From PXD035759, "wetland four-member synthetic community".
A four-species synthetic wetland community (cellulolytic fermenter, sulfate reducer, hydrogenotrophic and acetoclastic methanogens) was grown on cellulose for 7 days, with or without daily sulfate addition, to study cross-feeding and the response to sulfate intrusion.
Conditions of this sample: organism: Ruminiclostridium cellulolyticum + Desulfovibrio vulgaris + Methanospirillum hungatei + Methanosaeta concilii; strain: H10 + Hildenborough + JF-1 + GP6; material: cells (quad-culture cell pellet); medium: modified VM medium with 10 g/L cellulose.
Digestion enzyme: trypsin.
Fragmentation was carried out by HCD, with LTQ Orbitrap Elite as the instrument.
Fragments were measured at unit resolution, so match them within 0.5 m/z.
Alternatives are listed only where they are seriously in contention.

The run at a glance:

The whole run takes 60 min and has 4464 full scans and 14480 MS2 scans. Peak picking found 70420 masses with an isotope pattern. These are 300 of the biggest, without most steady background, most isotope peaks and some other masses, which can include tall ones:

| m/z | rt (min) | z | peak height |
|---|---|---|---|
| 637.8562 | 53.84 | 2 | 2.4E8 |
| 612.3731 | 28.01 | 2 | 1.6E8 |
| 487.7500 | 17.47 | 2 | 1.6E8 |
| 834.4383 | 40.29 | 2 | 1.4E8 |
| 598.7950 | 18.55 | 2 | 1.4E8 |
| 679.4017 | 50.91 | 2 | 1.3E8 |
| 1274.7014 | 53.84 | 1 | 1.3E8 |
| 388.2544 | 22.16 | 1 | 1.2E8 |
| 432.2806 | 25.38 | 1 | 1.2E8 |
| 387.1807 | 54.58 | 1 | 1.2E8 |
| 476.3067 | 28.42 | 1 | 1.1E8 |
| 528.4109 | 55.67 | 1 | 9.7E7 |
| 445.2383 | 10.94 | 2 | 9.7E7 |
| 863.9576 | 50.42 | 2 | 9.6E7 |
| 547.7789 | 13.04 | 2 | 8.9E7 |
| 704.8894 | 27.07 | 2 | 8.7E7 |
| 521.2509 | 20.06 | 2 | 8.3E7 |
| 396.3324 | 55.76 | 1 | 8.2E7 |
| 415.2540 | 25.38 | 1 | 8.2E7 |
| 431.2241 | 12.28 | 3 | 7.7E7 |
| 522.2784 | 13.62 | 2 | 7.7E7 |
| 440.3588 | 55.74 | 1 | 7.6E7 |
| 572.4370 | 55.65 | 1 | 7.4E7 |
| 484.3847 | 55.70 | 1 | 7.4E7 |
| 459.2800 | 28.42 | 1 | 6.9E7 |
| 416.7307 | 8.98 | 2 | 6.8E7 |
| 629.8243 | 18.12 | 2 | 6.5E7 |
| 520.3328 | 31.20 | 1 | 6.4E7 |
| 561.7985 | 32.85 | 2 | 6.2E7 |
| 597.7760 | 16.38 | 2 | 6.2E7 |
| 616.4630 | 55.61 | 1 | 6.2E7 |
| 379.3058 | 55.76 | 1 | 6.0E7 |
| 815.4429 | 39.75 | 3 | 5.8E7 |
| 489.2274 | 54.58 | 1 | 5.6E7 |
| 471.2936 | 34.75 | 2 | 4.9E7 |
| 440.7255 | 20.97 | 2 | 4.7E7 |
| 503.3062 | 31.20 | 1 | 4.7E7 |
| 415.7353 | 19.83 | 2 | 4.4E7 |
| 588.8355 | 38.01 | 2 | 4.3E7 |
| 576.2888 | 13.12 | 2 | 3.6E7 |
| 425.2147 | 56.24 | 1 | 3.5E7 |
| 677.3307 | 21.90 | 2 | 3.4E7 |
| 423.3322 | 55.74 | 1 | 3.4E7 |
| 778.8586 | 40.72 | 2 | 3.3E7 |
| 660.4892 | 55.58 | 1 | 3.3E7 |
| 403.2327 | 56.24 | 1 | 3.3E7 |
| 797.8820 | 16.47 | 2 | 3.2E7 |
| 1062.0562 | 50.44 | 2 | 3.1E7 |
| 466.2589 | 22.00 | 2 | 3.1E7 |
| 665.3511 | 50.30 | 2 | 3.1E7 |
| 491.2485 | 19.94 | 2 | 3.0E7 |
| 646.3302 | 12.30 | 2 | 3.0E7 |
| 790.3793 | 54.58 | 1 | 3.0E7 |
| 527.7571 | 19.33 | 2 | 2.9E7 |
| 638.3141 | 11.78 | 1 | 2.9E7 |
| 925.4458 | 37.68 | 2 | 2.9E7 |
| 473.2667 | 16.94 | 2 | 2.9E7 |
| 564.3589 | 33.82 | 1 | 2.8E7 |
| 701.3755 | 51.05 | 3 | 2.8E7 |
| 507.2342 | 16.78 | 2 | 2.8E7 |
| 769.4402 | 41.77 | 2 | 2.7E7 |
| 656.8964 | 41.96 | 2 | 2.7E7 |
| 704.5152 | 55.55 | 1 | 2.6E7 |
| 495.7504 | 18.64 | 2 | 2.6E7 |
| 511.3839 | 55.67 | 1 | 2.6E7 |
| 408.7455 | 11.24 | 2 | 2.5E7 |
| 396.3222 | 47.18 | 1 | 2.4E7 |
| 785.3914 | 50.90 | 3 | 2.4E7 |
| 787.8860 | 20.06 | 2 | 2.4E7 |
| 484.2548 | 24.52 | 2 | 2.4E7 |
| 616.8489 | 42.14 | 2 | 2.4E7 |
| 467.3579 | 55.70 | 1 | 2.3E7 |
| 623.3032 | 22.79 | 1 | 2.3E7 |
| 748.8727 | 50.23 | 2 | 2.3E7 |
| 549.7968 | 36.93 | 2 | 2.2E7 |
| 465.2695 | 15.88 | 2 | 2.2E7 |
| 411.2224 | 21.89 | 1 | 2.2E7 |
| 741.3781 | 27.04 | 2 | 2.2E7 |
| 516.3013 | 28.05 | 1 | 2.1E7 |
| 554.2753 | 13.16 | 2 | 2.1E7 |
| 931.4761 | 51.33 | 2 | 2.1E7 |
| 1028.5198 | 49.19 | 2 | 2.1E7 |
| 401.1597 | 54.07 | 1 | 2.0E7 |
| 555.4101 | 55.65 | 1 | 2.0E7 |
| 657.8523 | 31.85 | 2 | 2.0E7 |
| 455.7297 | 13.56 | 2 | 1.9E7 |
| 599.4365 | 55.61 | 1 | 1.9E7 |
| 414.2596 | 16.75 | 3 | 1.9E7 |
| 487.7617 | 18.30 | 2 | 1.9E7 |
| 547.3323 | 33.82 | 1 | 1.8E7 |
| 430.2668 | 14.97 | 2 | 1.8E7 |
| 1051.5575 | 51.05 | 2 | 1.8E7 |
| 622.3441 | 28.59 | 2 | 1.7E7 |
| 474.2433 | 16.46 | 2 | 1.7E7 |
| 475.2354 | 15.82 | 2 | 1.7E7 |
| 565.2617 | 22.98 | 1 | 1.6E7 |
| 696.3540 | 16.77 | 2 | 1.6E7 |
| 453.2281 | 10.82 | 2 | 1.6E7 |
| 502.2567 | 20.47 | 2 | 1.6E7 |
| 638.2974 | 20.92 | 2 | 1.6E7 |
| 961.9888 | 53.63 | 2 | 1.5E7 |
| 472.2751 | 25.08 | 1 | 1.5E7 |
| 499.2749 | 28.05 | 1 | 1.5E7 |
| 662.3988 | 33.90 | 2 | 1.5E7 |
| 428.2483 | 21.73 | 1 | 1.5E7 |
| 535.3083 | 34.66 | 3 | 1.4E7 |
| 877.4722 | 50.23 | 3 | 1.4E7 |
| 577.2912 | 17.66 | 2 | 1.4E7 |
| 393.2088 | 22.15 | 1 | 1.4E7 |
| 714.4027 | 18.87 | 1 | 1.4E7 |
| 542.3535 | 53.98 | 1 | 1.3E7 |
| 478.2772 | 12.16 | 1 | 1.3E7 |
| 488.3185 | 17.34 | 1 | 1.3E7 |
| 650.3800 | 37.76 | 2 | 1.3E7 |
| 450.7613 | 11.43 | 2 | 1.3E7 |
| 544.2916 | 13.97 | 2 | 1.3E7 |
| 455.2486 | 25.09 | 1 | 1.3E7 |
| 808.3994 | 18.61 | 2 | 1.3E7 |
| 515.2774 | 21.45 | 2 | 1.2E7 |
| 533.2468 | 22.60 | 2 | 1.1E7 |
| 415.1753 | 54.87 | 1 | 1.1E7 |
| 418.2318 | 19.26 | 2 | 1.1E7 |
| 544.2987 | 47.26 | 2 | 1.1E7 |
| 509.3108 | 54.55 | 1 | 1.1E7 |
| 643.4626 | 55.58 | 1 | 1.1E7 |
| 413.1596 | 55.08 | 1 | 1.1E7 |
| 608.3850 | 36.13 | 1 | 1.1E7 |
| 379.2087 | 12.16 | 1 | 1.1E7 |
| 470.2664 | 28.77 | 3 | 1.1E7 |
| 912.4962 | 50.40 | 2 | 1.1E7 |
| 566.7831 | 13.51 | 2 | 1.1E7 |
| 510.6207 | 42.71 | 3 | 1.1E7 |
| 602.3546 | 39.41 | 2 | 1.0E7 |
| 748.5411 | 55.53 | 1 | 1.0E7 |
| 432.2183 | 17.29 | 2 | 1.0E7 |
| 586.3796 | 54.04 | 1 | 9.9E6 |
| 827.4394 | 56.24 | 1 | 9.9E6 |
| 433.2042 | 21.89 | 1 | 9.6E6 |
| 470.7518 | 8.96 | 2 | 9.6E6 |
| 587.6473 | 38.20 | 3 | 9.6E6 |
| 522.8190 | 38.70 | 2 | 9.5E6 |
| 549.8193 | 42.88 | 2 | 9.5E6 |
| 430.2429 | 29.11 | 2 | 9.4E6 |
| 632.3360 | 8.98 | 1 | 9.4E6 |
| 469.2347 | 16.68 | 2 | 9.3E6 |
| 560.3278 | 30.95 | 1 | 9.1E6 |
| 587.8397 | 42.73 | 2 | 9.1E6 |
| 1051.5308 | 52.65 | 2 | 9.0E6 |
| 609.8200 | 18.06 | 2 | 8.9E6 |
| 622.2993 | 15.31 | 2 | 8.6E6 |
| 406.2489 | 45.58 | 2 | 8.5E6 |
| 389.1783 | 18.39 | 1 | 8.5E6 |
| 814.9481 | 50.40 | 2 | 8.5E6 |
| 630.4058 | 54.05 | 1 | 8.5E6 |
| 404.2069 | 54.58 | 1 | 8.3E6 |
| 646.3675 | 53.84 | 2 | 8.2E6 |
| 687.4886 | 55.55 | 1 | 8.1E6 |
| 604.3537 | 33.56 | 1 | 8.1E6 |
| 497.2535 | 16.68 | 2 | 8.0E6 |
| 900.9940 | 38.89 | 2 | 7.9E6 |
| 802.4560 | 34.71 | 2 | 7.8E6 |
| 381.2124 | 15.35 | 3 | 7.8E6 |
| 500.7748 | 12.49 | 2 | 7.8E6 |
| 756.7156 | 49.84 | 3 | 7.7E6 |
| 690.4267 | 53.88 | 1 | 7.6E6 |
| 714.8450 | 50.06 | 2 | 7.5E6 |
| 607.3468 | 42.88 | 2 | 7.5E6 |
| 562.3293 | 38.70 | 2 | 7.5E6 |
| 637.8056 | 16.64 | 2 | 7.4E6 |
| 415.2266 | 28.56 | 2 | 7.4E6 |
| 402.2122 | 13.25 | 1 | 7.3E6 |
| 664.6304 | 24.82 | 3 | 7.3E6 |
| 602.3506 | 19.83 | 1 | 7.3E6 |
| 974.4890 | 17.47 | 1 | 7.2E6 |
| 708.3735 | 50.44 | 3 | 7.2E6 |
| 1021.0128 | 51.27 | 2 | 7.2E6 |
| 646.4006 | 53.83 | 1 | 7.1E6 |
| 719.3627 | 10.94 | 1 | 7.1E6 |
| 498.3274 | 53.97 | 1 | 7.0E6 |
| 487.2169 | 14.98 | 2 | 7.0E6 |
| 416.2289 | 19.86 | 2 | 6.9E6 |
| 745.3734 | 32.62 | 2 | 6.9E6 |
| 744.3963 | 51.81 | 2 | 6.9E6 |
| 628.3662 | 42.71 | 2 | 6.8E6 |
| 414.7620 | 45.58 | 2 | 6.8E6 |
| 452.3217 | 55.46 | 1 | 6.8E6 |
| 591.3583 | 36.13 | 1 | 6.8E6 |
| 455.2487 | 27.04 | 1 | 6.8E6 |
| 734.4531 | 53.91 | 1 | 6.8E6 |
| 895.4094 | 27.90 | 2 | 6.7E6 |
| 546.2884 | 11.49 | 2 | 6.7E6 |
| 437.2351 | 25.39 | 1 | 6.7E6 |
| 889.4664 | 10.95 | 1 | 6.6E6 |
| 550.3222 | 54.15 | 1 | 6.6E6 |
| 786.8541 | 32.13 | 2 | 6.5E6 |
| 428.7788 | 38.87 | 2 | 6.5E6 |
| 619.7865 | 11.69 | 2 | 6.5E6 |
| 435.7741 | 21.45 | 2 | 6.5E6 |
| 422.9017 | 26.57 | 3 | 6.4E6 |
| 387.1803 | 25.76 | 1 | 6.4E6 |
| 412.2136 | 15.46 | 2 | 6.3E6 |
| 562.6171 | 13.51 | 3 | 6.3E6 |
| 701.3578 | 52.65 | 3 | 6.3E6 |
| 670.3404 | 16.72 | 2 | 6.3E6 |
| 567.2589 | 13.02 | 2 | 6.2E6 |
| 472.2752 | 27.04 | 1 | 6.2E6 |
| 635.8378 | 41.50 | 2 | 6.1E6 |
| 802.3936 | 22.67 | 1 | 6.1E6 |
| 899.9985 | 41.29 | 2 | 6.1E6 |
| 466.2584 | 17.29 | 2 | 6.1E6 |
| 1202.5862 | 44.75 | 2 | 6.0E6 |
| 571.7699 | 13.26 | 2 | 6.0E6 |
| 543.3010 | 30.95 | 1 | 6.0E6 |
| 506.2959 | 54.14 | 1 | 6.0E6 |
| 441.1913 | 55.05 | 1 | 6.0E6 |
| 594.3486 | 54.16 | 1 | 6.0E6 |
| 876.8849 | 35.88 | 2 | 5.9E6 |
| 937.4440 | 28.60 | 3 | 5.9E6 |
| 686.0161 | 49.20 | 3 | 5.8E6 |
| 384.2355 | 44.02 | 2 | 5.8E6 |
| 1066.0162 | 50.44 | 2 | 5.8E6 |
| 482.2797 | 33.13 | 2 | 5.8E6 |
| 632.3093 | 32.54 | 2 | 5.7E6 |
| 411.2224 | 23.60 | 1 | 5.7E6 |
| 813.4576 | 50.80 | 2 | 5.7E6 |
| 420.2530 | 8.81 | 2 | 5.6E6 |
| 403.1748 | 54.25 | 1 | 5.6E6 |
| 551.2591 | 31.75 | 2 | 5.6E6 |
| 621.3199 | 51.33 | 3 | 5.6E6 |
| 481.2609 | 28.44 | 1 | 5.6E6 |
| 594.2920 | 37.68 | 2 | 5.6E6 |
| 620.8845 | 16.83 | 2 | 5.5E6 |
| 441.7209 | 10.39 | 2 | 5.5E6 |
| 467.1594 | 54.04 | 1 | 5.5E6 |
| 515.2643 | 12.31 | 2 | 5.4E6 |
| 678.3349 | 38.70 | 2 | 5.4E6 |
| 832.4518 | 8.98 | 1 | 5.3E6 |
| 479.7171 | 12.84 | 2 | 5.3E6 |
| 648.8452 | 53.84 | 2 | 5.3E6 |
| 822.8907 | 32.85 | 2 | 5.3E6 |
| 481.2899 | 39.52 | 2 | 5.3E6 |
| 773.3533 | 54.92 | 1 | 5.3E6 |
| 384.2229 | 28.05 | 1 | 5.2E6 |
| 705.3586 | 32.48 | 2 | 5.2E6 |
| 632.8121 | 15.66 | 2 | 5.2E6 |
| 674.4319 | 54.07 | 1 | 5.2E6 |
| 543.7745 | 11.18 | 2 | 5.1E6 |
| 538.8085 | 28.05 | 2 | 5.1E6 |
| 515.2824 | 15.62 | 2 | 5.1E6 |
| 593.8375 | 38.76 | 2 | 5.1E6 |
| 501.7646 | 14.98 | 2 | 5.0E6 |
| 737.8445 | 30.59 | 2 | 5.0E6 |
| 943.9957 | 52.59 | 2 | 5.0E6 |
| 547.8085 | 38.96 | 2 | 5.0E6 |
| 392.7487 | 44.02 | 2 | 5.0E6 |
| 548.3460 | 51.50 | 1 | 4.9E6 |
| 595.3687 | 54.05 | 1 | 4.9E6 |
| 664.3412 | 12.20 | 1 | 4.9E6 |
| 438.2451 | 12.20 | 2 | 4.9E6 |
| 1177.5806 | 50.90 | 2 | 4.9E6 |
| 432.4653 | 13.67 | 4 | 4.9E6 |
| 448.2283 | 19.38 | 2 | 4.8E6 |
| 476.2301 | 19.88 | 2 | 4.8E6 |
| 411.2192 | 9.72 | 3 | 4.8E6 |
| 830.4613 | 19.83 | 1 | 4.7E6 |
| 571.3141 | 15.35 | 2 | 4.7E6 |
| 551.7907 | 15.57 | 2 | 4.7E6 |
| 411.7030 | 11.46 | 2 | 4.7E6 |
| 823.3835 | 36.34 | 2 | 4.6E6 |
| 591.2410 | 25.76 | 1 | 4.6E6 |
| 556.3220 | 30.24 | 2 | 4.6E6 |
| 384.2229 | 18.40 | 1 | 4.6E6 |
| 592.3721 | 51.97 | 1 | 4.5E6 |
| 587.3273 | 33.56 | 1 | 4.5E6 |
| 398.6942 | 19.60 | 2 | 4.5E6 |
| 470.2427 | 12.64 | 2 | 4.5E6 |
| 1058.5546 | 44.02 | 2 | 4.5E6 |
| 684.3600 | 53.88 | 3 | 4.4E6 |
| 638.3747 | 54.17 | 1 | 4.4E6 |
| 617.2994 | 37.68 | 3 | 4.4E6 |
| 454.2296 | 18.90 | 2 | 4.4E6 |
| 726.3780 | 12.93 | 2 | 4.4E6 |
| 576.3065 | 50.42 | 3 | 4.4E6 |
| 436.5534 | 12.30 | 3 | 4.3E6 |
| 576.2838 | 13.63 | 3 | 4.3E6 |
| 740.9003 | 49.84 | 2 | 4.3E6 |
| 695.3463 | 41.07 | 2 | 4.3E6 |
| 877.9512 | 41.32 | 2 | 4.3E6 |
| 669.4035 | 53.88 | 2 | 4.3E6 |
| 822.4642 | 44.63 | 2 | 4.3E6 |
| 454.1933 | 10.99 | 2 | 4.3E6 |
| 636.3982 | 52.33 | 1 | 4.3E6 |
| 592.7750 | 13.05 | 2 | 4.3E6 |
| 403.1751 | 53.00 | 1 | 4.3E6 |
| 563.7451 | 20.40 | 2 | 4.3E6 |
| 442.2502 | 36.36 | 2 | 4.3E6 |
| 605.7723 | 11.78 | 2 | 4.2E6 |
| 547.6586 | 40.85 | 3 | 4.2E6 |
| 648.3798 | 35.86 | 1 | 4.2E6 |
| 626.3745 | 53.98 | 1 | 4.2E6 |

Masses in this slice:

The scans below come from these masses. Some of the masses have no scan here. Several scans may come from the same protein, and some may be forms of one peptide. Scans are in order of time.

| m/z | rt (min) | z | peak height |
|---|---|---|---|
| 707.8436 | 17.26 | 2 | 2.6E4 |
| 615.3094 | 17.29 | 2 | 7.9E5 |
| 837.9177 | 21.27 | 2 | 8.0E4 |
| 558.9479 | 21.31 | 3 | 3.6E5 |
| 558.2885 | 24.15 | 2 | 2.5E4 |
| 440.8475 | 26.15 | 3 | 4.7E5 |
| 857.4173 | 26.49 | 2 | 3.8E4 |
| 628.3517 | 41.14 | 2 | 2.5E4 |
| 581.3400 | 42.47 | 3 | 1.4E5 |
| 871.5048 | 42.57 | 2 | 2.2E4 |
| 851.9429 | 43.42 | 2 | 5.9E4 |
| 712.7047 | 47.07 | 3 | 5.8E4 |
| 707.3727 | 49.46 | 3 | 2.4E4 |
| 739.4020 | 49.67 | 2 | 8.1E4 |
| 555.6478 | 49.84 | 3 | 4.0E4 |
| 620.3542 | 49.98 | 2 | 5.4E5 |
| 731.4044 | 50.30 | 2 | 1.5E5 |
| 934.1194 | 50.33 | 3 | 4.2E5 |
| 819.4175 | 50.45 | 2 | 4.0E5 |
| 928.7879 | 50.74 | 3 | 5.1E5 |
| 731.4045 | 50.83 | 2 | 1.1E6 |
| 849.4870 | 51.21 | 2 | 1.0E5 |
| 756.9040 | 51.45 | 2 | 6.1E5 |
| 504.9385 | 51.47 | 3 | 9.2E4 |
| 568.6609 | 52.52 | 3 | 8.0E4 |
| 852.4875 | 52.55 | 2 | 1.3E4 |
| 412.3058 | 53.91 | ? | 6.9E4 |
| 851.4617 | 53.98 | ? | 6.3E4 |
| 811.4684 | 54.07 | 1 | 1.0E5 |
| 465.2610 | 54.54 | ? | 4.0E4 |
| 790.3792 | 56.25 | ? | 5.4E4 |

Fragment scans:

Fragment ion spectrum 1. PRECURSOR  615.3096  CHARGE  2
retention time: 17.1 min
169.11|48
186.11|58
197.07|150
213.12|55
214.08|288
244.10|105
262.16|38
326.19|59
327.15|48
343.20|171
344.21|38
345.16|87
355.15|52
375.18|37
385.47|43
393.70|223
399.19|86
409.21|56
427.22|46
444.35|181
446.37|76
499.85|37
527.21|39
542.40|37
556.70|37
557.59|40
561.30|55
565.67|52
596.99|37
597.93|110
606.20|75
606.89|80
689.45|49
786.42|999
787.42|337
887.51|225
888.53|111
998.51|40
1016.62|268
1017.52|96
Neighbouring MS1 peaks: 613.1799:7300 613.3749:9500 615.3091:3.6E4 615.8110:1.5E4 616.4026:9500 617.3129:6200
Candidate sequences:
1) VNETPQDALSR (99%)
Protein: NUDIX hydrolase (Ccel_0230, B8I537)
Matched peaks: y2 at 262.16, y3 at 375.18, y4 at 446.37, y5 at 561.30, y6 at 689.45, y6^2 at 345.16, y7 at 786.42, y7^2 at 393.70, y8 at 887.51, y9 at 1016.62, b2 at 214.08, b3 at 343.20, y2-H2O at 244.10, y9-H2O at 998.51, b2-NH3 at 197.07, b3-NH3 at 326.19, b4-NH3 at 427.22, a2 at 186.11, b4 or y8^2 at 444.35, y7 iso1 at 787.42, y8 iso1 at 888.53, y9 iso1 at 1017.52

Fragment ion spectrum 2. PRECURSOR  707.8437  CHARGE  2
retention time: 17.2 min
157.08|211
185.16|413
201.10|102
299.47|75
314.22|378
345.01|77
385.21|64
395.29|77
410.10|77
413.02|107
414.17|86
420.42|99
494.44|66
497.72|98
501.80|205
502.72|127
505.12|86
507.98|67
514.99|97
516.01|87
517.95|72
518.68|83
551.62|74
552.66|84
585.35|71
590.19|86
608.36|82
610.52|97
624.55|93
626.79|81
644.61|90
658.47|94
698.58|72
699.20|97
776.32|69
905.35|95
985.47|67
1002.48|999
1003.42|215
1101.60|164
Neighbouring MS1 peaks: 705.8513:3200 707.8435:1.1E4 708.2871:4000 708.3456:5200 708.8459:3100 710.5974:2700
Candidate sequences:
1) ALEVPNSDEANQK (85%)
2) another sequence or form (15%)
Protein: Chemotaxis protein CheA (Ccel_2027, B8I3N0)
Matched peaks: y8 at 905.35, y9 at 1002.48, y9^2 at 501.80, y10 at 1101.60, y10^2 at 551.62, b2 at 185.16, b3 at 314.22, b4 at 413.02, b6 at 624.55, y9-NH3 at 985.47, b4-H2O at 395.29, a2 at 157.08, a4 at 385.21, precursor-H2O^2 at 699.20, y9 iso1 at 1003.42

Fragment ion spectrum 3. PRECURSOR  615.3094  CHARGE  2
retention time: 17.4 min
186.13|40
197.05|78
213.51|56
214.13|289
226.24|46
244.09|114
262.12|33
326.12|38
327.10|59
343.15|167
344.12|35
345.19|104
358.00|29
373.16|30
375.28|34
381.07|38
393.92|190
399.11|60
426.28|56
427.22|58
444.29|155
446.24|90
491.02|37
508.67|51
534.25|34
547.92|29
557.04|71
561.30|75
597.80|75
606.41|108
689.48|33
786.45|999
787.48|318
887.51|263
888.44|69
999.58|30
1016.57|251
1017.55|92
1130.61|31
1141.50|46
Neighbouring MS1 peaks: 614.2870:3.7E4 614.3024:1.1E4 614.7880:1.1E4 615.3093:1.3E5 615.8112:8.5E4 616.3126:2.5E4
Same precursor as scan 1 and at about the same time. The peaks in common include scan 1's y4, y5, y6, y6^2, y7, y7^2, y8 and y9.
Candidate sequences:
1) VNETPQDALSR (99%)
Protein: NUDIX hydrolase (Ccel_0230, B8I537)
Matched peaks: y2 at 262.12, y3 at 375.28, y4 at 446.24, y5 at 561.30, y6 at 689.48, y6^2 at 345.19, y7 at 786.45, y7^2 at 393.92, y8 at 887.51, y9 at 1016.57, y10 at 1130.61, b2 at 214.13, b3 at 343.15, y2-H2O at 244.09, y9-NH3 at 999.58, b2-NH3 at 197.05, b3-NH3 at 326.12, b4-H2O at 426.28, b4-NH3 at 427.22, a2 at 186.13, b4 or y8^2 at 444.29, precursor-H2O^2 at 606.41, y7 iso1 at 787.48, y8 iso1 at 888.44, y9 iso1 at 1017.55

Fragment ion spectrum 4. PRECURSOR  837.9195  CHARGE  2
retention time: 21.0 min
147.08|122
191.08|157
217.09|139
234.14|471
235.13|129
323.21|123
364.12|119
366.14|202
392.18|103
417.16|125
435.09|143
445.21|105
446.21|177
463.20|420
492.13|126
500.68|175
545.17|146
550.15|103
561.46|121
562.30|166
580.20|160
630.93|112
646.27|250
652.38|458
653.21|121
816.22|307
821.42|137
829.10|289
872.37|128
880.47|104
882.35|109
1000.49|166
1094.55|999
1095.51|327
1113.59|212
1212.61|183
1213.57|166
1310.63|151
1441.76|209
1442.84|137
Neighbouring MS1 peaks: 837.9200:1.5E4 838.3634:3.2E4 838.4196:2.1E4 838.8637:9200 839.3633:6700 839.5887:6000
Candidate sequences:
1) TRGTETPEQLVNDSK (99%)
Protein: Chemotaxis protein CheA (Ccel_2027, B8I3N0)
Matched peaks: y1 at 147.08, y2 at 234.14, y4 at 463.20, y5 at 562.30, b5 at 545.17, b6 at 646.27, b8 at 872.37, b9 at 1000.49, b10 at 1113.59, b11 at 1212.61, b13 at 1441.76, y2-NH3 at 217.09, y4-H2O at 445.21, y4-NH3 at 446.21, precursor-H2O^2 at 829.10, b11 iso1 at 1213.57, b13 iso1 at 1442.84

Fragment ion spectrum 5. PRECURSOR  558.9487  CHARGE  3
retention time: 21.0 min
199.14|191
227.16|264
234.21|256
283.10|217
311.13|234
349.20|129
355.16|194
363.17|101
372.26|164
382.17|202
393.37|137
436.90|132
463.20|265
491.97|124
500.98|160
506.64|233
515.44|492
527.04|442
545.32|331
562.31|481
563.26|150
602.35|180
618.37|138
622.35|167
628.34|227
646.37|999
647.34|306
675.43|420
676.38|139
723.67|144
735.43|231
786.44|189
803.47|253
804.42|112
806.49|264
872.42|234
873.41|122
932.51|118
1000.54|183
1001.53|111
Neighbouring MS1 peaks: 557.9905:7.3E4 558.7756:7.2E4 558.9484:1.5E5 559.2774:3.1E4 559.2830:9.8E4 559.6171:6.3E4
Same neutral mass as scan 4, at another charge and at about the same time. Recurring here: that scan's b5, b6, b8, b9, y2, y4 and y5.
Candidate sequences:
1) TRGTETPEQLVNDSK (99%)
Protein: Chemotaxis protein CheA (Ccel_2027, B8I3N0)
Matched peaks: y2 at 234.21, y3 at 349.20, y4 at 463.20, y5 at 562.31, y6 at 675.43, y7 at 803.47, y8 at 932.51, y9^2 at 515.44, b5 at 545.32, b6 at 646.37, b7^2 at 372.26, b8 at 872.42, b8^2 at 436.90, b9 at 1000.54, b9^2 at 500.98, y7-NH3 at 786.44, y7-H2O^2 at 393.37, b6-H2O at 628.34, b9-H2O^2 at 491.97, a6 at 618.37, y5 iso1 at 563.26, b6 iso1 at 647.34, y6 iso1 at 676.38, y7 iso1 at 804.42, b8 iso1 at 873.41, b9 iso1 at 1001.53

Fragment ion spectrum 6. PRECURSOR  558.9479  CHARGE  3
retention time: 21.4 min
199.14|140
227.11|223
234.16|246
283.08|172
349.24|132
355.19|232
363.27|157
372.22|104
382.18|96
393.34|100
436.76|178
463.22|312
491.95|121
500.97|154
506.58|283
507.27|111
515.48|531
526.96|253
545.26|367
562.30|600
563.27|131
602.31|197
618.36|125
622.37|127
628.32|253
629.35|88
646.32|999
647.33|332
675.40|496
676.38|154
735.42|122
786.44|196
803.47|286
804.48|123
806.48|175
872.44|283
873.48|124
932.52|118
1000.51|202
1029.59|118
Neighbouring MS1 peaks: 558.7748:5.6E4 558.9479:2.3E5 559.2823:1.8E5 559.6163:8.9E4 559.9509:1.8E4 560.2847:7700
The same precursor as scan 5 and at about the same time. Shared peaks include scan 5's y2, y3, y4, y5, y6, y7, y8 and y9^2.
Candidate sequences:
1) TRGTETPEQLVNDSK (99%)
Protein: Chemotaxis protein CheA (Ccel_2027, B8I3N0)
Matched peaks: y2 at 234.16, y3 at 349.24, y4 at 463.22, y5 at 562.30, y6 at 675.40, y7 at 803.47, y8 at 932.52, y9 at 1029.59, y9^2 at 515.48, b5 at 545.26, b6 at 646.32, b7^2 at 372.22, b8 at 872.44, b8^2 at 436.76, b9 at 1000.51, b9^2 at 500.97, y7-NH3 at 786.44, y7-H2O^2 at 393.34, b6-H2O at 628.32, b7-H2O^2 at 363.27, b9-H2O^2 at 491.95, a6 at 618.36, y5 iso1 at 563.27, b6-H2O iso1 at 629.35, b6 iso1 at 647.33, y6 iso1 at 676.38, y7 iso1 at 804.48, b8 iso1 at 873.48

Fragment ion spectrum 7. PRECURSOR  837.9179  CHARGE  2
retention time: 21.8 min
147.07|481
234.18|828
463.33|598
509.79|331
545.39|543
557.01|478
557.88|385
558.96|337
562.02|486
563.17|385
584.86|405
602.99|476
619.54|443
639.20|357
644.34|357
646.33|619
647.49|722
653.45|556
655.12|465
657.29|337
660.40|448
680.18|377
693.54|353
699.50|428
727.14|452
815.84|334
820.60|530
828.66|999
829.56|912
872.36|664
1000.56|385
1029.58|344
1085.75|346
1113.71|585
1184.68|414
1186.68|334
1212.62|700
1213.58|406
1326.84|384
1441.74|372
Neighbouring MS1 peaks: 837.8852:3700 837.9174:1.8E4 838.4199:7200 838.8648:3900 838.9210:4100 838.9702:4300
Same neutral mass as scan 6, in a different charge state and at about the same time. Recurring here: that scan's b5, b6, b8, b9, y2, y4 and y9.
Candidate sequences:
1) TRGTETPEQLVNDSK (99%)
Protein: Chemotaxis protein CheA (Ccel_2027, B8I3N0)
Matched peaks: y1 at 147.07, y2 at 234.18, y4 at 463.33, y9 at 1029.58, b5 at 545.39, b6 at 646.33, b8 at 872.36, b9 at 1000.56, b10 at 1113.71, b11 at 1212.62, b12 at 1326.84, b13 at 1441.74, precursor-H2O^2 at 828.66, b11 iso1 at 1213.58

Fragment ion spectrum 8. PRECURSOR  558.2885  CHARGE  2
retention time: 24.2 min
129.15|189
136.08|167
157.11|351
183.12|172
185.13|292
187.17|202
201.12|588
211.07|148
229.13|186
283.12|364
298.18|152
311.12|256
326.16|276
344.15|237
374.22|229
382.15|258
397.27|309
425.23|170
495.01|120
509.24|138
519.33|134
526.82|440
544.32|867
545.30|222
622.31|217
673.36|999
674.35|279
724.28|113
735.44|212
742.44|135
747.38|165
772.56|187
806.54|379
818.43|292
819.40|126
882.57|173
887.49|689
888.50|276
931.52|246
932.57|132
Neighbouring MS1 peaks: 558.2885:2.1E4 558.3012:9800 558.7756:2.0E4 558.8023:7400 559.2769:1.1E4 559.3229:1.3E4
Candidate sequences:
1) EVDVEGLAQR (99%)
Protein: SUF system FeS assembly ATPase SufC, putative (DVU_1022, Q72DA7, Nitratidesulfovibrio vulgaris)
Matched peaks: y3 at 374.22, y5 at 544.32, y6 at 673.36, y7 at 772.56, y8 at 887.49, b2 at 229.13, b3 at 344.15, b7 at 742.44, y1-H2O at 157.11, b2-H2O at 211.07, b3-H2O at 326.16, b4-H2O at 425.23, b7-H2O at 724.28, a2 at 201.12, y5 iso1 at 545.30, y6 iso1 at 674.35, y8 iso1 at 888.50

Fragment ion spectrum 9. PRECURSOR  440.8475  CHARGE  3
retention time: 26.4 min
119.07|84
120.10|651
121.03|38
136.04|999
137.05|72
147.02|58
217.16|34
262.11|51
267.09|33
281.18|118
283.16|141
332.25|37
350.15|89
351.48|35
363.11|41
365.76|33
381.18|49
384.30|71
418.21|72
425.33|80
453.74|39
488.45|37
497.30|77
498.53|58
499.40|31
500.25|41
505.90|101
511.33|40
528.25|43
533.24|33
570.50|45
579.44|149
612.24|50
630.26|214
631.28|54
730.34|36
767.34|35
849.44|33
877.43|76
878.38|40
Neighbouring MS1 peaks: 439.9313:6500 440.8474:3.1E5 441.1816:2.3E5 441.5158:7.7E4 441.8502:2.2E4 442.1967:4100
Candidate sequences: no confident match

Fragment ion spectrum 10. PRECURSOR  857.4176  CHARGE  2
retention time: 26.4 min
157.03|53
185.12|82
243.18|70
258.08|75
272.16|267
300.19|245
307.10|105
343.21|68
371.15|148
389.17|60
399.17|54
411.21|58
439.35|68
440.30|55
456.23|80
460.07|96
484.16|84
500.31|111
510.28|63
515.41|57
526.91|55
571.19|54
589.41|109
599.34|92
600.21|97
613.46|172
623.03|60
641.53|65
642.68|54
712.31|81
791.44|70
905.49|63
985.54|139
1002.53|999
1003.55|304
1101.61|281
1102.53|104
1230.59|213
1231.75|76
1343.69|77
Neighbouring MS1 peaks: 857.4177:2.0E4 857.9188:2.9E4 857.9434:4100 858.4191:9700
Against scan 2, this peptide measures about 299.15 Da heavier. Shared peaks include scan 2's y9 and y10. Moved by the same mass: scan 2's b2 to 484.16 (b5 here), b3 to 613.46 (b6 here), b4 to 712.31 (b7 here).
Candidate sequences:
1) LADALEVPNSDEANQK (99%)
Protein: Chemotaxis protein CheA (Ccel_2027, B8I3N0)
Matched peaks: y3 at 389.17, y4 at 460.07, y5 at 589.41, y9 at 1002.53, y10 at 1101.61, y11 at 1230.59, y12 at 1343.69, b2 at 185.12, b3 at 300.19, b4 at 371.15, b5 at 484.16, b6 at 613.46, b7 at 712.31, y2-NH3 at 258.08, y5-H2O at 571.19, y9-NH3 at 985.54, a2 at 157.03, a3 at 272.16, a4 at 343.21, a5 at 456.23, y9 iso1 at 1003.55, y10 iso1 at 1102.53, y11 iso1 at 1231.75

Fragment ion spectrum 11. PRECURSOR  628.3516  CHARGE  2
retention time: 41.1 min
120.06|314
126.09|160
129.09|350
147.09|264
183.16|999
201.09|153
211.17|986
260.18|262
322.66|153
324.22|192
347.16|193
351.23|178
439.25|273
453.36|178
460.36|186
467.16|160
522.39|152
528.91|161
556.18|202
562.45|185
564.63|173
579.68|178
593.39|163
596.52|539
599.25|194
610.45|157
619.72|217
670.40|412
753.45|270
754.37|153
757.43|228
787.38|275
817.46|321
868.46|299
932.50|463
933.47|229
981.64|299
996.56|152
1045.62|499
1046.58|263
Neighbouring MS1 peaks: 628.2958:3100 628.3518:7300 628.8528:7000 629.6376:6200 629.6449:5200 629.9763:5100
Candidate sequences:
1) PLIDM[+15.9949]PLAELK (99%)
Protein: Acetyl xylan esterase (Ccel_0210, B8I517)
Matched peaks: y1 at 147.09, y2 at 260.18, y4 at 460.36, y6 at 670.40, y7 at 817.46, y8 at 932.50, y9 at 1045.62, b2 at 211.17, b3 at 324.22, b4 at 439.25, b9 at 996.56, y1-H2O at 129.09, a2 at 183.16, y8 iso1 at 933.47, y9 iso1 at 1046.58

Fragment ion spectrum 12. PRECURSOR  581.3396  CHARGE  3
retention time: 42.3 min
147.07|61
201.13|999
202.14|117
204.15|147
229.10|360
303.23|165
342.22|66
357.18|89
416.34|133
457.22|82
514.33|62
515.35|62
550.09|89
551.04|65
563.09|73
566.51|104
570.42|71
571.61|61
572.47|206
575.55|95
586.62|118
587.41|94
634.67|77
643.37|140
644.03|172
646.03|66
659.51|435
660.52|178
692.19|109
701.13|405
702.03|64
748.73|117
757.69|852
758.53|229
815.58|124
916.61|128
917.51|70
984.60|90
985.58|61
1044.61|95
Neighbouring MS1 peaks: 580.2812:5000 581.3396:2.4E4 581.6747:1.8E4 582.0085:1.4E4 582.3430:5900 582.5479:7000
Candidate sequences:
1) DIIDLKQTGVSGVIVGK (99%)
Protein: 1-(5-phosphoribosyl)-5-[(5-phosphoribosylamino)methylideneamino] imidazole-4-carboxamide isomerase (hisA, B8I5V5)
Matched peaks: y1 at 147.07, y2 at 204.15, y3 at 303.23, y4 at 416.34, y6 at 572.47, y7 at 659.51, y9 at 815.58, y10 at 916.61, y11 at 1044.61, y13^2 at 643.37, y14^2 at 701.13, y15^2 at 757.69, b2 at 229.10, b3 at 342.22, b4 at 457.22, b5 at 570.42, b9 at 984.60, y13-H2O^2 at 634.67, y14-H2O^2 at 692.19, y15-H2O^2 at 748.73, a2 at 201.13, precursor-H2O^3 at 575.55, y7 iso1 at 660.52, y10 iso1 at 917.51, b9 iso1 at 985.58

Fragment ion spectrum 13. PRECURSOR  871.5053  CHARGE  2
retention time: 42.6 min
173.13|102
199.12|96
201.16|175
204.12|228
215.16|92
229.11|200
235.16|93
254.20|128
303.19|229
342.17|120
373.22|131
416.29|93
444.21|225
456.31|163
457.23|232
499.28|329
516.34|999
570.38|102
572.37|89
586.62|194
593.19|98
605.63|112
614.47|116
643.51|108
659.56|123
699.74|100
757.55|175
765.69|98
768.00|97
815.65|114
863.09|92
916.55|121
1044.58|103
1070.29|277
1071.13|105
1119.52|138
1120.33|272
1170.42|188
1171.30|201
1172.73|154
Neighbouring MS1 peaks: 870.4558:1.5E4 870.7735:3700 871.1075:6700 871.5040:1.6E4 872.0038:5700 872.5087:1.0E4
Same neutral mass as scan 12, at another charge and at about the same time. Shared peaks include that scan's y3, y4, y6, y9, y10, y11, y13^2 and y15^2.
Candidate sequences:
1) DIIDLKQTGVSGVIVGK (99%)
Protein: 1-(5-phosphoribosyl)-5-[(5-phosphoribosylamino)methylideneamino] imidazole-4-carboxamide isomerase (hisA, B8I5V5)
Matched peaks: y2 at 204.12, y3 at 303.19, y4 at 416.29, y6 at 572.37, y9 at 815.65, y10 at 916.55, y11 at 1044.58, y12 at 1172.73, y13^2 at 643.51, y15^2 at 757.55, b2 at 229.11, b3 at 342.17, b4 at 457.23, b5 at 570.38, b12^2 at 614.47, a2 at 201.16

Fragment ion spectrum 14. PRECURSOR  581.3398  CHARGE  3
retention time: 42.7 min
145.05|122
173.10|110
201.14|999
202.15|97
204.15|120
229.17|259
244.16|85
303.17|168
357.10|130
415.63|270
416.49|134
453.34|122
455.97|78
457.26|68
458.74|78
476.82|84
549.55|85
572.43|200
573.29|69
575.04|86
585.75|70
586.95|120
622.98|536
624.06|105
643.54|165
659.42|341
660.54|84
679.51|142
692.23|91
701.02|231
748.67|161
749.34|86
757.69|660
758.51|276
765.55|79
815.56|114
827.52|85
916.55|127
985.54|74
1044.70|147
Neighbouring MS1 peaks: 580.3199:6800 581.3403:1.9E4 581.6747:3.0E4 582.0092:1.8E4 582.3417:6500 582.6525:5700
Same precursor as scan 12 and at about the same time. Recurring here: scan 12's y6, y7, y9, y10, y11, y13^2, y14^2 and y15^2.
Candidate sequences:
1) DIIDLKQTGVSGVIVGK (99%)
Protein: 1-(5-phosphoribosyl)-5-[(5-phosphoribosylamino)methylideneamino] imidazole-4-carboxamide isomerase (hisA, B8I5V5)
Matched peaks: y2 at 204.15, y3 at 303.17, y6 at 572.43, y7 at 659.42, y9 at 815.56, y10 at 916.55, y10^2 at 458.74, y11 at 1044.70, y12^2 at 586.95, y13^2 at 643.54, y14^2 at 701.02, y15^2 at 757.69, b2 at 229.17, b4 at 457.26, b11^2 at 585.75, y15-H2O^2 at 748.67, a2 at 201.14, y6 iso1 at 573.29, y7 iso1 at 660.54

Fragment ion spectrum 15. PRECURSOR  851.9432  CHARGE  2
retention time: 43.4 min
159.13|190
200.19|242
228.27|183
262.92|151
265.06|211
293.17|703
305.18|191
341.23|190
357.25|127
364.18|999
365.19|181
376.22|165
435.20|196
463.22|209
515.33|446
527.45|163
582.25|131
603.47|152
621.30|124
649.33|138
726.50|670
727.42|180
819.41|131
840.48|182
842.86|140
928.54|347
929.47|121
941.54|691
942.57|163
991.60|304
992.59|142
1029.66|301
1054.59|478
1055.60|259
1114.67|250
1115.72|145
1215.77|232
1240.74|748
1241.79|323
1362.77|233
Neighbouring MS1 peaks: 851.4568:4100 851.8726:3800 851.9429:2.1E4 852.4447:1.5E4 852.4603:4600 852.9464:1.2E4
Candidate sequences:
1) YEAVWITNPNPITGK (99%)
Protein: Aminotransferase class I and II (Ccel_1042, B8I9E4)
Matched peaks: y3 at 305.18, y5 at 515.33, y7 at 726.50, y8 at 840.48, y9 at 941.54, y10 at 1054.59, y11 at 1240.74, b2 at 293.17, b3 at 364.18, b4 at 463.22, b5 at 649.33, a2 at 265.06, a4 at 435.20, a5 at 621.30, precursor-H2O^2 at 842.86, imm(W) at 159.13, b3 iso1 at 365.19, y7 iso1 at 727.42, y9 iso1 at 942.57, y10 iso1 at 1055.60, y11 iso1 at 1241.79

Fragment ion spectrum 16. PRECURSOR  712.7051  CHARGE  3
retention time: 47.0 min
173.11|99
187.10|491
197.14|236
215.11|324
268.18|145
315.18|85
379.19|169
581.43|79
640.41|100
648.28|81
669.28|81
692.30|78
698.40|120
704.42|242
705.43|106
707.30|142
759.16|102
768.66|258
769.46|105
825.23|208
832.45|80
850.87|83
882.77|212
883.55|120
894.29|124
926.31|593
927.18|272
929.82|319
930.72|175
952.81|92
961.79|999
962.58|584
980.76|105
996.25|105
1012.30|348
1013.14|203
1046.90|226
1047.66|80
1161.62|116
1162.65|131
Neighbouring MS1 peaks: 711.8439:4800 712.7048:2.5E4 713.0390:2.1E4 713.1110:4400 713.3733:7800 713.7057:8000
Candidate sequences:
1) LTASDLNFISIEKPIDGM[+15.9949]R (99%)
Protein: tRNA-specific 2-thiouridylase MnmA (mnmA, B8I3D5)
Matched peaks: y3 at 379.19, y6 at 704.42, y7 at 832.45, y10 at 1161.62, y10^2 at 581.43, y13^2 at 768.66, y14^2 at 825.23, y15^2 at 882.77, y16^2 at 926.31, y17^2 at 961.79, y18^2 at 1012.30, b2 at 215.11, b2-H2O at 197.14, b3-H2O at 268.18, b7-NH3 at 698.40, a2 at 187.10, y6 iso1 at 705.43

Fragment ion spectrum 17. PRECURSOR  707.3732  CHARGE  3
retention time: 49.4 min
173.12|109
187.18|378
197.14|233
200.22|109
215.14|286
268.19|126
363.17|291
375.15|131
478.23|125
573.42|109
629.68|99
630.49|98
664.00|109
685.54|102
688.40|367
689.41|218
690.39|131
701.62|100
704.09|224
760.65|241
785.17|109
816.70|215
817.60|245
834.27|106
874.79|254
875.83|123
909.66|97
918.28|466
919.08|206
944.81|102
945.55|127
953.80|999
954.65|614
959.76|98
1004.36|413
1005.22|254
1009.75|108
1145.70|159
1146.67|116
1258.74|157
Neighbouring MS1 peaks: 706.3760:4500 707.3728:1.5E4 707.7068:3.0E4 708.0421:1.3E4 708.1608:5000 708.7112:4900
Relative to scan 16, the neutral mass is about 16.00 Da lighter. Shared peaks include that scan's b2. Moved by the same mass, divided by the ion's charge: scan 16's y3 to 363.17, y6 to 688.40, y10 to 1145.70, y13^2 to 760.65, y15^2 to 874.79.
Candidate sequences:
1) LTASDLNFISIEKPIDGMR (99%)
Protein: tRNA-specific 2-thiouridylase MnmA (mnmA, B8I3D5)
Matched peaks: y3 at 363.17, y4 at 478.23, y6 at 688.40, y8 at 945.55, y10 at 1145.70, y11 at 1258.74, y13^2 at 760.65, y15^2 at 874.79, y16^2 at 918.28, y17^2 at 953.80, y18^2 at 1004.36, b2 at 215.14, b2-H2O at 197.14, b3-H2O at 268.19, a2 at 187.18, precursor-H2O^3 at 701.62, y10 iso1 at 1146.67

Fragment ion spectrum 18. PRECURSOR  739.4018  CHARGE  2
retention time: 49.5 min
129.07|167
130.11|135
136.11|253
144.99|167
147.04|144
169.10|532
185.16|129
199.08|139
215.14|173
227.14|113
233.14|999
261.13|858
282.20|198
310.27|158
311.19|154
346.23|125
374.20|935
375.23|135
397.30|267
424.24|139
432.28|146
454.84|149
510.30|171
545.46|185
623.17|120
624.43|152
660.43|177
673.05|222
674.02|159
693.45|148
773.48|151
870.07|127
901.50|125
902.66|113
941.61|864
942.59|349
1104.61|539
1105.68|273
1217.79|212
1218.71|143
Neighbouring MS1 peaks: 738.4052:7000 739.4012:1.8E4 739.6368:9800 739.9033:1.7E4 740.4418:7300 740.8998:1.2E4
Candidate sequences:
1) M[+15.9949]IIYPAIDIIDGK (99%)
Protein: 1-(5-phosphoribosyl)-5-[(5-phosphoribosylamino)methylideneamino] imidazole-4-carboxamide isomerase (hisA, B8I5V5)
Matched peaks: y1 at 147.04, y4 at 432.28, y5 at 545.46, y6 at 660.43, y7 at 773.48, y9 at 941.61, y10 at 1104.61, y11 at 1217.79, b2 at 261.13, b3 at 374.20, y1-H2O at 129.07, a2 at 233.14, a3 at 346.23, imm(Y) at 136.11, b3 iso1 at 375.23, y9 iso1 at 942.59, y10 iso1 at 1105.68, y11 iso1 at 1218.71

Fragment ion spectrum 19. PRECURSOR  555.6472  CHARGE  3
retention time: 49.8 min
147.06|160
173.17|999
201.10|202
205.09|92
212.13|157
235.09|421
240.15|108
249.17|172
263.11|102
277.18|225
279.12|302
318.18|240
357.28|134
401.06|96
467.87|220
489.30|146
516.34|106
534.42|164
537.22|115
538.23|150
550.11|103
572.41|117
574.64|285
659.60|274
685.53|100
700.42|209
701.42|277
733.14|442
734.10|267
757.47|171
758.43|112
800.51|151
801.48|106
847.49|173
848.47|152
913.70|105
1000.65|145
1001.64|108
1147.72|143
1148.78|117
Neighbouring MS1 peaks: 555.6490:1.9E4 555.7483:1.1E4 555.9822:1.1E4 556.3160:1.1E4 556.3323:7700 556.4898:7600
Candidate sequences:
1) SIM[+15.9949]GIFSLDLSKPIK (99%)
Protein: HPrNtr domain-containing protein (Ccel_2245, B8I4T2)
Matched peaks: y1 at 147.06, y3 at 357.28, y5 at 572.41, y6 at 685.53, y7 at 800.51, y7^2 at 401.06, y8 at 913.70, y9 at 1000.65, y10 at 1147.72, y10^2 at 574.64, y12^2 at 659.60, y13^2 at 733.14, y13^3 at 489.30, b2 at 201.10, b8-H2O at 847.49, a2 at 173.17, y9 iso1 at 1001.64, y10 iso1 at 1148.78

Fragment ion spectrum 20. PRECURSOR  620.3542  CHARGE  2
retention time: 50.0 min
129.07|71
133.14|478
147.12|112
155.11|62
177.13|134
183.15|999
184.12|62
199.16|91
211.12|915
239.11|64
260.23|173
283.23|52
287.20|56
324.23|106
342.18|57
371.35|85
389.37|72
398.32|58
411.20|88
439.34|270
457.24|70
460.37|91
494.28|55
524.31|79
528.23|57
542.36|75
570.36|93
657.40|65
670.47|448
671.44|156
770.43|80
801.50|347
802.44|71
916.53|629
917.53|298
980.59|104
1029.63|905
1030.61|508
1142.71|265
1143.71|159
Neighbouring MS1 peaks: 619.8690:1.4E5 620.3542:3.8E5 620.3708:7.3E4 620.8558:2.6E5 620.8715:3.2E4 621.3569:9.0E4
Against scan 11, this peptide measures about 15.99 Da lighter. Recurring here: that scan's b2, b3, b4, y1, y2, y4 and y6. Shifted by that mass: that scan's b9 to 980.59, y7 to 801.50, y8 to 916.53, y9 to 1029.63.
Candidate sequences:
1) PLIDMPLAELK (99%)
Protein: Acetyl xylan esterase (Ccel_0210, B8I517)
Matched peaks: y1 at 147.12, y2 at 260.23, y3 at 389.37, y4 at 460.37, y5^2 at 287.20, y6 at 670.47, y7 at 801.50, y8 at 916.53, y9 at 1029.63, y10 at 1142.71, b2 at 211.12, b3 at 324.23, b4 at 439.34, b5 at 570.36, b9 at 980.59, y1-H2O at 129.07, y3-H2O at 371.35, a2 at 183.15, a4 at 411.20, a5 at 542.36, y6 iso1 at 671.44, y7 iso1 at 802.44, y8 iso1 at 917.53, y9 iso1 at 1030.61, y10 iso1 at 1143.71

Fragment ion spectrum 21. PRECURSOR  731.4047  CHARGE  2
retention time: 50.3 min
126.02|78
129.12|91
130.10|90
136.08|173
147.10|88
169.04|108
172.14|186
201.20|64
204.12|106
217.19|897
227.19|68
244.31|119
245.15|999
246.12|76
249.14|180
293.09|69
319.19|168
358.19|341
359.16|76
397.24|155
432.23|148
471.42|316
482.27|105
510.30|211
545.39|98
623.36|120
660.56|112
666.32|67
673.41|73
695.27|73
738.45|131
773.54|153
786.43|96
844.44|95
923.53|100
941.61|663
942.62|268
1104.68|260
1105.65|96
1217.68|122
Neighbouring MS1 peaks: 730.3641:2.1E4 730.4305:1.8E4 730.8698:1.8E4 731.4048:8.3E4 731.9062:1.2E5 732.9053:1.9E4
Compared with scan 18, this peptide measures about 15.99 Da lighter. Recurring here: that scan's y1, y4, y5, y6, y7, y9, y10 and y11. Moved by the same mass: that scan's b2 to 245.15, b3 to 358.19.
Candidate sequences:
1) MIIYPAIDIIDGK (99%)
Protein: 1-(5-phosphoribosyl)-5-[(5-phosphoribosylamino)methylideneamino] imidazole-4-carboxamide isomerase (hisA, B8I5V5)
Matched peaks: y1 at 147.10, y2 at 204.12, y3 at 319.19, y4 at 432.23, y5 at 545.39, y6 at 660.56, y7 at 773.54, y8 at 844.44, y9 at 941.61, y9^2 at 471.42, y10 at 1104.68, y11 at 1217.68, y12^2 at 666.32, b2 at 245.15, b3 at 358.19, y1-H2O at 129.12, y9-H2O at 923.53, b2-H2O at 227.19, a2 at 217.19, imm(Y) at 136.08, b3 iso1 at 359.16, y9 iso1 at 942.62, y10 iso1 at 1105.65

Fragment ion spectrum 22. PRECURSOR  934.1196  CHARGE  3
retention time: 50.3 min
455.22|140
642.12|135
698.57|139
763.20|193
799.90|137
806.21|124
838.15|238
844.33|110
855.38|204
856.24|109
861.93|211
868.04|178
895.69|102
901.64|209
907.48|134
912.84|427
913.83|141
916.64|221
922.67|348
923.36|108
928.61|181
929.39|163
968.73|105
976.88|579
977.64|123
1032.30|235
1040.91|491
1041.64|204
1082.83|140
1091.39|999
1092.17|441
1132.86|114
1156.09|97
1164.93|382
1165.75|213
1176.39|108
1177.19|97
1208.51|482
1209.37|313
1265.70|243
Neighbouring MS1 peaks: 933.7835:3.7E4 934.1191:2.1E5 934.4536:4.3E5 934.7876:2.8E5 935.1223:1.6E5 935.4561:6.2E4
Candidate sequences:
1) EAANSM[+15.9949]TQQDAIELLFRPSFSTAEK (90%)
Protein: Chemotaxis protein CheA (Ccel_2027, B8I3N0)
Matched peaks: y11^2 at 642.12, y12^2 at 698.57, y13^2 at 763.20, y15^2 at 855.38, y16^2 at 912.84, y17^2 at 976.88, y18^2 at 1040.91, y19^2 at 1091.39, y20^2 at 1164.93, y21^2 at 1208.51, b5-H2O at 455.22

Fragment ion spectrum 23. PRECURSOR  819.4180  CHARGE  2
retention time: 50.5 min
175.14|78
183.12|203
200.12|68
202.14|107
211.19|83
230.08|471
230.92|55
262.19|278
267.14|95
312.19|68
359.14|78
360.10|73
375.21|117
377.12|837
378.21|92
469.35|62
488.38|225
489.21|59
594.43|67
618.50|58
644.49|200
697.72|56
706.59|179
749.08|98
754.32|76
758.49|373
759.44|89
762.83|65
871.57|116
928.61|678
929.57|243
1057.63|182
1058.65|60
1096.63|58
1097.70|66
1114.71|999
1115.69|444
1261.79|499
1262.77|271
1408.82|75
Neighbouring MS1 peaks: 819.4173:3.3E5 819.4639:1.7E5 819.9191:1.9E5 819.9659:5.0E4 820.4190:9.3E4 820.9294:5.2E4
Candidate sequences:
1) NDFFGEGLNGVLISR (99%)
Protein: Glycogen synthase (glgA, B8I190)
Matched peaks: y1 at 175.14, y2 at 262.19, y3 at 375.21, y4 at 488.38, y6 at 644.49, y7 at 758.49, y8 at 871.57, y9 at 928.61, y10 at 1057.63, y11 at 1114.71, y12 at 1261.79, y13 at 1408.82, b2 at 230.08, b3 at 377.12, y11-H2O at 1096.63, y11-NH3 at 1097.70, b3-H2O at 359.14, a2 at 202.14, b3 iso1 at 378.21, y4 iso1 at 489.21, y7 iso1 at 759.44, y9 iso1 at 929.57, y10 iso1 at 1058.65, y11 iso1 at 1115.69, y12 iso1 at 1262.77

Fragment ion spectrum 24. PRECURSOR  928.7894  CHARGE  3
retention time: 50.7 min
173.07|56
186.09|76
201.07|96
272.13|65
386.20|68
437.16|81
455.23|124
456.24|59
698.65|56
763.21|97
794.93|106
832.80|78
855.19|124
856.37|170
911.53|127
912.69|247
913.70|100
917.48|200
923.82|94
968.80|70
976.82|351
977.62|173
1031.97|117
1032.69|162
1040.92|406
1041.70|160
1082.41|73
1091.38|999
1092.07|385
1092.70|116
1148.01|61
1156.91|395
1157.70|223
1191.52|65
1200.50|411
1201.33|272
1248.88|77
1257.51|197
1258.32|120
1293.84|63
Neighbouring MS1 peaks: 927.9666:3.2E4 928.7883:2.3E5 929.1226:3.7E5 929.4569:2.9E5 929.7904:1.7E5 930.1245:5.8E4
Relative to scan 22, this peptide measures about 15.99 Da lighter. Recurring here: that scan's y12^2, y13^2, y15^2, y16^2, y17^2, y18^2 and y19^2. Shifted by that mass, divided by the ion's charge: scan 22's y20^2 to 1156.91, y21^2 to 1200.50.
Candidate sequences:
1) EAANSMTQQDAIELLFRPSFSTAEK (90%)
Protein: Chemotaxis protein CheA (Ccel_2027, B8I3N0)
Matched peaks: y12^2 at 698.65, y13^2 at 763.21, y15^2 at 855.19, y16^2 at 912.69, y17^2 at 976.82, y18^2 at 1040.92, y19^2 at 1091.38, y20^2 at 1156.91, y21^2 at 1200.50, y22^2 at 1257.51, b2 at 201.07, b3 at 272.13, b4 at 386.20, b5-H2O at 455.23, a2 at 173.07, y18-H2O^2 or y18-NH3^2 at 1031.97

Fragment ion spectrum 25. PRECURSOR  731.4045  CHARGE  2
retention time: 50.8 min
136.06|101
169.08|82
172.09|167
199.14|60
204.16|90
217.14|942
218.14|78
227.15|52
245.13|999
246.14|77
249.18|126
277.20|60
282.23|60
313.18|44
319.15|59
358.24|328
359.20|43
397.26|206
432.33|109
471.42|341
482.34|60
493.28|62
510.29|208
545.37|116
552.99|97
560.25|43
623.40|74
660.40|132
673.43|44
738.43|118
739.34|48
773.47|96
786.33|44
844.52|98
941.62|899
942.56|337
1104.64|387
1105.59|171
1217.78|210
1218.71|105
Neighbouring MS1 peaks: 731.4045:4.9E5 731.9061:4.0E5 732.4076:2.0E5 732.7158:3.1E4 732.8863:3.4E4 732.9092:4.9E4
Same precursor as scan 21. The peaks in common include that scan's y5, y6, y7, y8, y9, y9^2, y10 and y11.
Candidate sequences:
1) MIIYPAIDIIDGK (99%)
Protein: 1-(5-phosphoribosyl)-5-[(5-phosphoribosylamino)methylideneamino] imidazole-4-carboxamide isomerase (hisA, B8I5V5)
Matched peaks: y2 at 204.16, y3 at 319.15, y4 at 432.33, y5 at 545.37, y6 at 660.40, y7 at 773.47, y8 at 844.52, y9 at 941.62, y9^2 at 471.42, y10 at 1104.64, y10^2 at 552.99, y11 at 1217.78, b2 at 245.13, b3 at 358.24, b2-H2O at 227.15, a2 at 217.14, a4 at 493.28, imm(Y) at 136.06, b3 iso1 at 359.20, y9 iso1 at 942.56, y10 iso1 at 1105.59, y11 iso1 at 1218.71

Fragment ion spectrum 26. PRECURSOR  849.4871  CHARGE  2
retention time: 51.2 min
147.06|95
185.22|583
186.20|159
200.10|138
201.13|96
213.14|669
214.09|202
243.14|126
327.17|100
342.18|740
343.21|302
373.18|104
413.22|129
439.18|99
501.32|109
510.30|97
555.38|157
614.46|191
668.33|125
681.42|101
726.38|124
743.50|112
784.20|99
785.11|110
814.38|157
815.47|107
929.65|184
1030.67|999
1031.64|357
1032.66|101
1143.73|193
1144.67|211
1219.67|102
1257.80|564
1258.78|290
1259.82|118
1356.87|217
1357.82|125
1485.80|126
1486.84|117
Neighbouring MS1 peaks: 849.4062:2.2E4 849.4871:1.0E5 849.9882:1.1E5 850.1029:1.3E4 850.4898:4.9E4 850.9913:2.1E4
Candidate sequences:
1) VLEVNITDAELQLLK (99%)
Protein: L-lactate dehydrogenase (ldh, B8I4H1)
Matched peaks: y1 at 147.06, y3 at 373.18, y4 at 501.32, y5 at 614.46, y6 at 743.50, y7 at 814.38, y8 at 929.65, y9 at 1030.67, y10 at 1143.73, y11 at 1257.80, y12 at 1356.87, y13 at 1485.80, b2 at 213.14, b3 at 342.18, b5 at 555.38, b6 at 668.33, y2-NH3 at 243.14, y6-NH3 at 726.38, a2 at 185.22, a4 at 413.22, y9 iso1 at 1031.64, y11 iso1 at 1258.78, y12 iso1 at 1357.82, y13 iso1 at 1486.84

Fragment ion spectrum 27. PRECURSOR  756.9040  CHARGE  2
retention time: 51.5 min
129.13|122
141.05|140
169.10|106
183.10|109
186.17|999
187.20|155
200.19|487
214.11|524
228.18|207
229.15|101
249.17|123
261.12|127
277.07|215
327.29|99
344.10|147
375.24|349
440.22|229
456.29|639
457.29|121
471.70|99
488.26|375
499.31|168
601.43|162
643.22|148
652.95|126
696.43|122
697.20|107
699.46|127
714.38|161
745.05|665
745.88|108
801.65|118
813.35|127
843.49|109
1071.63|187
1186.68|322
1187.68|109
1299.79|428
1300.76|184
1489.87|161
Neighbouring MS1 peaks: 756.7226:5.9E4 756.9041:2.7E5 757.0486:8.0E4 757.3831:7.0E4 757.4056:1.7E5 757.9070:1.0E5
Candidate sequences:
1) NVIDDLNQILNNK (99%)
Protein: Chemotaxis protein CheA (Ccel_2027, B8I3N0)
Matched peaks: y2 at 261.12, y3 at 375.24, y4 at 488.26, y5 at 601.43, y7 at 843.49, y9 at 1071.63, y10 at 1186.68, y11 at 1299.79, b2 at 214.11, b3 at 327.29, y1-H2O at 129.13, a2 at 186.17, y10 iso1 at 1187.68, y11 iso1 at 1300.76

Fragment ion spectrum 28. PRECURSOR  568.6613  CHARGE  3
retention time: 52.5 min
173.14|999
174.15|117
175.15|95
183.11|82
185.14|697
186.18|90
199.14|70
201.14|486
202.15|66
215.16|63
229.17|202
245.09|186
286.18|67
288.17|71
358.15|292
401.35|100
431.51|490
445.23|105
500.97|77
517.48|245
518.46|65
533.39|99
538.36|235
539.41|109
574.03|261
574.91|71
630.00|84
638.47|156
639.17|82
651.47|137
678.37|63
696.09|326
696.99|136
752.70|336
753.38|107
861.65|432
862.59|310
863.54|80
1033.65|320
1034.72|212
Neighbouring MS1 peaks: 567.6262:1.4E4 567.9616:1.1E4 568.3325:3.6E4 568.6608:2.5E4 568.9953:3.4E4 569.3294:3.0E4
Candidate sequences:
1) TVIDEIGDPLIHLLR (99%)
Protein: Chemotaxis protein CheA (Ccel_2027, B8I3N0)
Matched peaks: y1 at 175.15, y2 at 288.17, y3 at 401.35, y4 at 538.36, y5 at 651.47, y7 at 861.65, y7^2 at 431.51, y9 at 1033.65, y9^2 at 517.48, y10^2 at 574.03, y11^2 at 638.47, y12^2 at 696.09, y13^2 at 752.70, b2 at 201.14, b4^2 at 215.16, b2-H2O at 183.11, a2 at 173.14, a3 at 286.18, y4 iso1 at 539.41, y9 iso1 at 1034.72

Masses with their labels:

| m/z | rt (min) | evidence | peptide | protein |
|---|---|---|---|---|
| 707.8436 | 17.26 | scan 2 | ALEVPNSDEANQK | Chemotaxis protein CheA (B8I3N0) |
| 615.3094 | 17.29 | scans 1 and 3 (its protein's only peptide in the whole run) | VNETPQDALSR | NUDIX hydrolase (B8I537) (rests on one peptide) |
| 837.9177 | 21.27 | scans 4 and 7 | TRGTETPEQLVNDSK | Chemotaxis protein CheA (B8I3N0) |
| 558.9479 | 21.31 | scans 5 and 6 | TRGTETPEQLVNDSK | Chemotaxis protein CheA (B8I3N0) |
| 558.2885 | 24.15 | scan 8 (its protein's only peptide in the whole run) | EVDVEGLAQR | SUF system FeS assembly ATPase SufC, putative (Q72DA7) (rests on one peptide) |
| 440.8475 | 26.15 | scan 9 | unassigned | - |
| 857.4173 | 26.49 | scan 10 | LADALEVPNSDEANQK | Chemotaxis protein CheA (B8I3N0) |
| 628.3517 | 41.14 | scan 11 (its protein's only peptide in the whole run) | PLIDM[+15.9949]PLAELK | Acetyl xylan esterase (B8I517) (rests on one peptide) |
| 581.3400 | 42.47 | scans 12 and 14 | DIIDLKQTGVSGVIVGK | hisA |
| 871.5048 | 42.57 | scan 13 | DIIDLKQTGVSGVIVGK | hisA |
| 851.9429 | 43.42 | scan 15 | YEAVWITNPNPITGK | Aminotransferase class I and II (B8I9E4) |
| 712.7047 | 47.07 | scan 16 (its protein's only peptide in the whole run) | LTASDLNFISIEKPIDGM[+15.9949]R | mnmA (rests on one peptide) |
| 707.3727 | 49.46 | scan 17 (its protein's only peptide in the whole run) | LTASDLNFISIEKPIDGMR | mnmA (rests on one peptide) |
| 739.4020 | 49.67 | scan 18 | M[+15.9949]IIYPAIDIIDGK | hisA |
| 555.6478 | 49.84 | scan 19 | SIM[+15.9949]GIFSLDLSKPIK | HPrNtr domain-containing protein (B8I4T2) |
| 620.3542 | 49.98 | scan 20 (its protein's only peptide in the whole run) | PLIDMPLAELK | Acetyl xylan esterase (B8I517) (rests on one peptide) |
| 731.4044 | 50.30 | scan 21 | MIIYPAIDIIDGK | hisA |
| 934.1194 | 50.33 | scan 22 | EAANSM[+15.9949]TQQDAIELLFRPSFSTAEK | Chemotaxis protein CheA (B8I3N0) |
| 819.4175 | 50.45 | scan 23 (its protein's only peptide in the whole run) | NDFFGEGLNGVLISR | glgA (rests on one peptide) |
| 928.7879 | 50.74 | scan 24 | EAANSMTQQDAIELLFRPSFSTAEK | Chemotaxis protein CheA (B8I3N0) |
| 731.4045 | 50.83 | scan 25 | MIIYPAIDIIDGK | hisA |
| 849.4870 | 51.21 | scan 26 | VLEVNITDAELQLLK | ldh |
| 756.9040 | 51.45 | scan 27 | NVIDDLNQILNNK | Chemotaxis protein CheA (B8I3N0) |
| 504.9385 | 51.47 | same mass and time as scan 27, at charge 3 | NVIDDLNQILNNK | Chemotaxis protein CheA (B8I3N0) |
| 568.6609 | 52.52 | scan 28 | TVIDEIGDPLIHLLR | Chemotaxis protein CheA (B8I3N0) |
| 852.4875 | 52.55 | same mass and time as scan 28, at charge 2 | TVIDEIGDPLIHLLR | Chemotaxis protein CheA (B8I3N0) |
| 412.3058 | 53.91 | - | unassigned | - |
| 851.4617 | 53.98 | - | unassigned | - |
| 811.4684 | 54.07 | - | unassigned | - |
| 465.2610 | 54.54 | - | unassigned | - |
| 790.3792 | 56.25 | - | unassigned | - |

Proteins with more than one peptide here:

- Scans 2, 4, 5, 6, 7, 10, 22, 24, 27 and 28: 6 peptides of Chemotaxis protein CheA (Ccel_2027, B8I3N0). These scans cover residues 116-128, 137-151, 412-426, 490-514 and 613-628 of its 691 residues.
- Scans 12, 13, 14, 18, 21 and 25: 2 peptides of 1-(5-phosphoribosyl)-5-[(5-phosphoribosylamino)methylideneamino] imidazole-4-carboxamide isomerase (hisA, B8I5V5). These scans cover residues 1-13 and 204-220 of its 236 residues.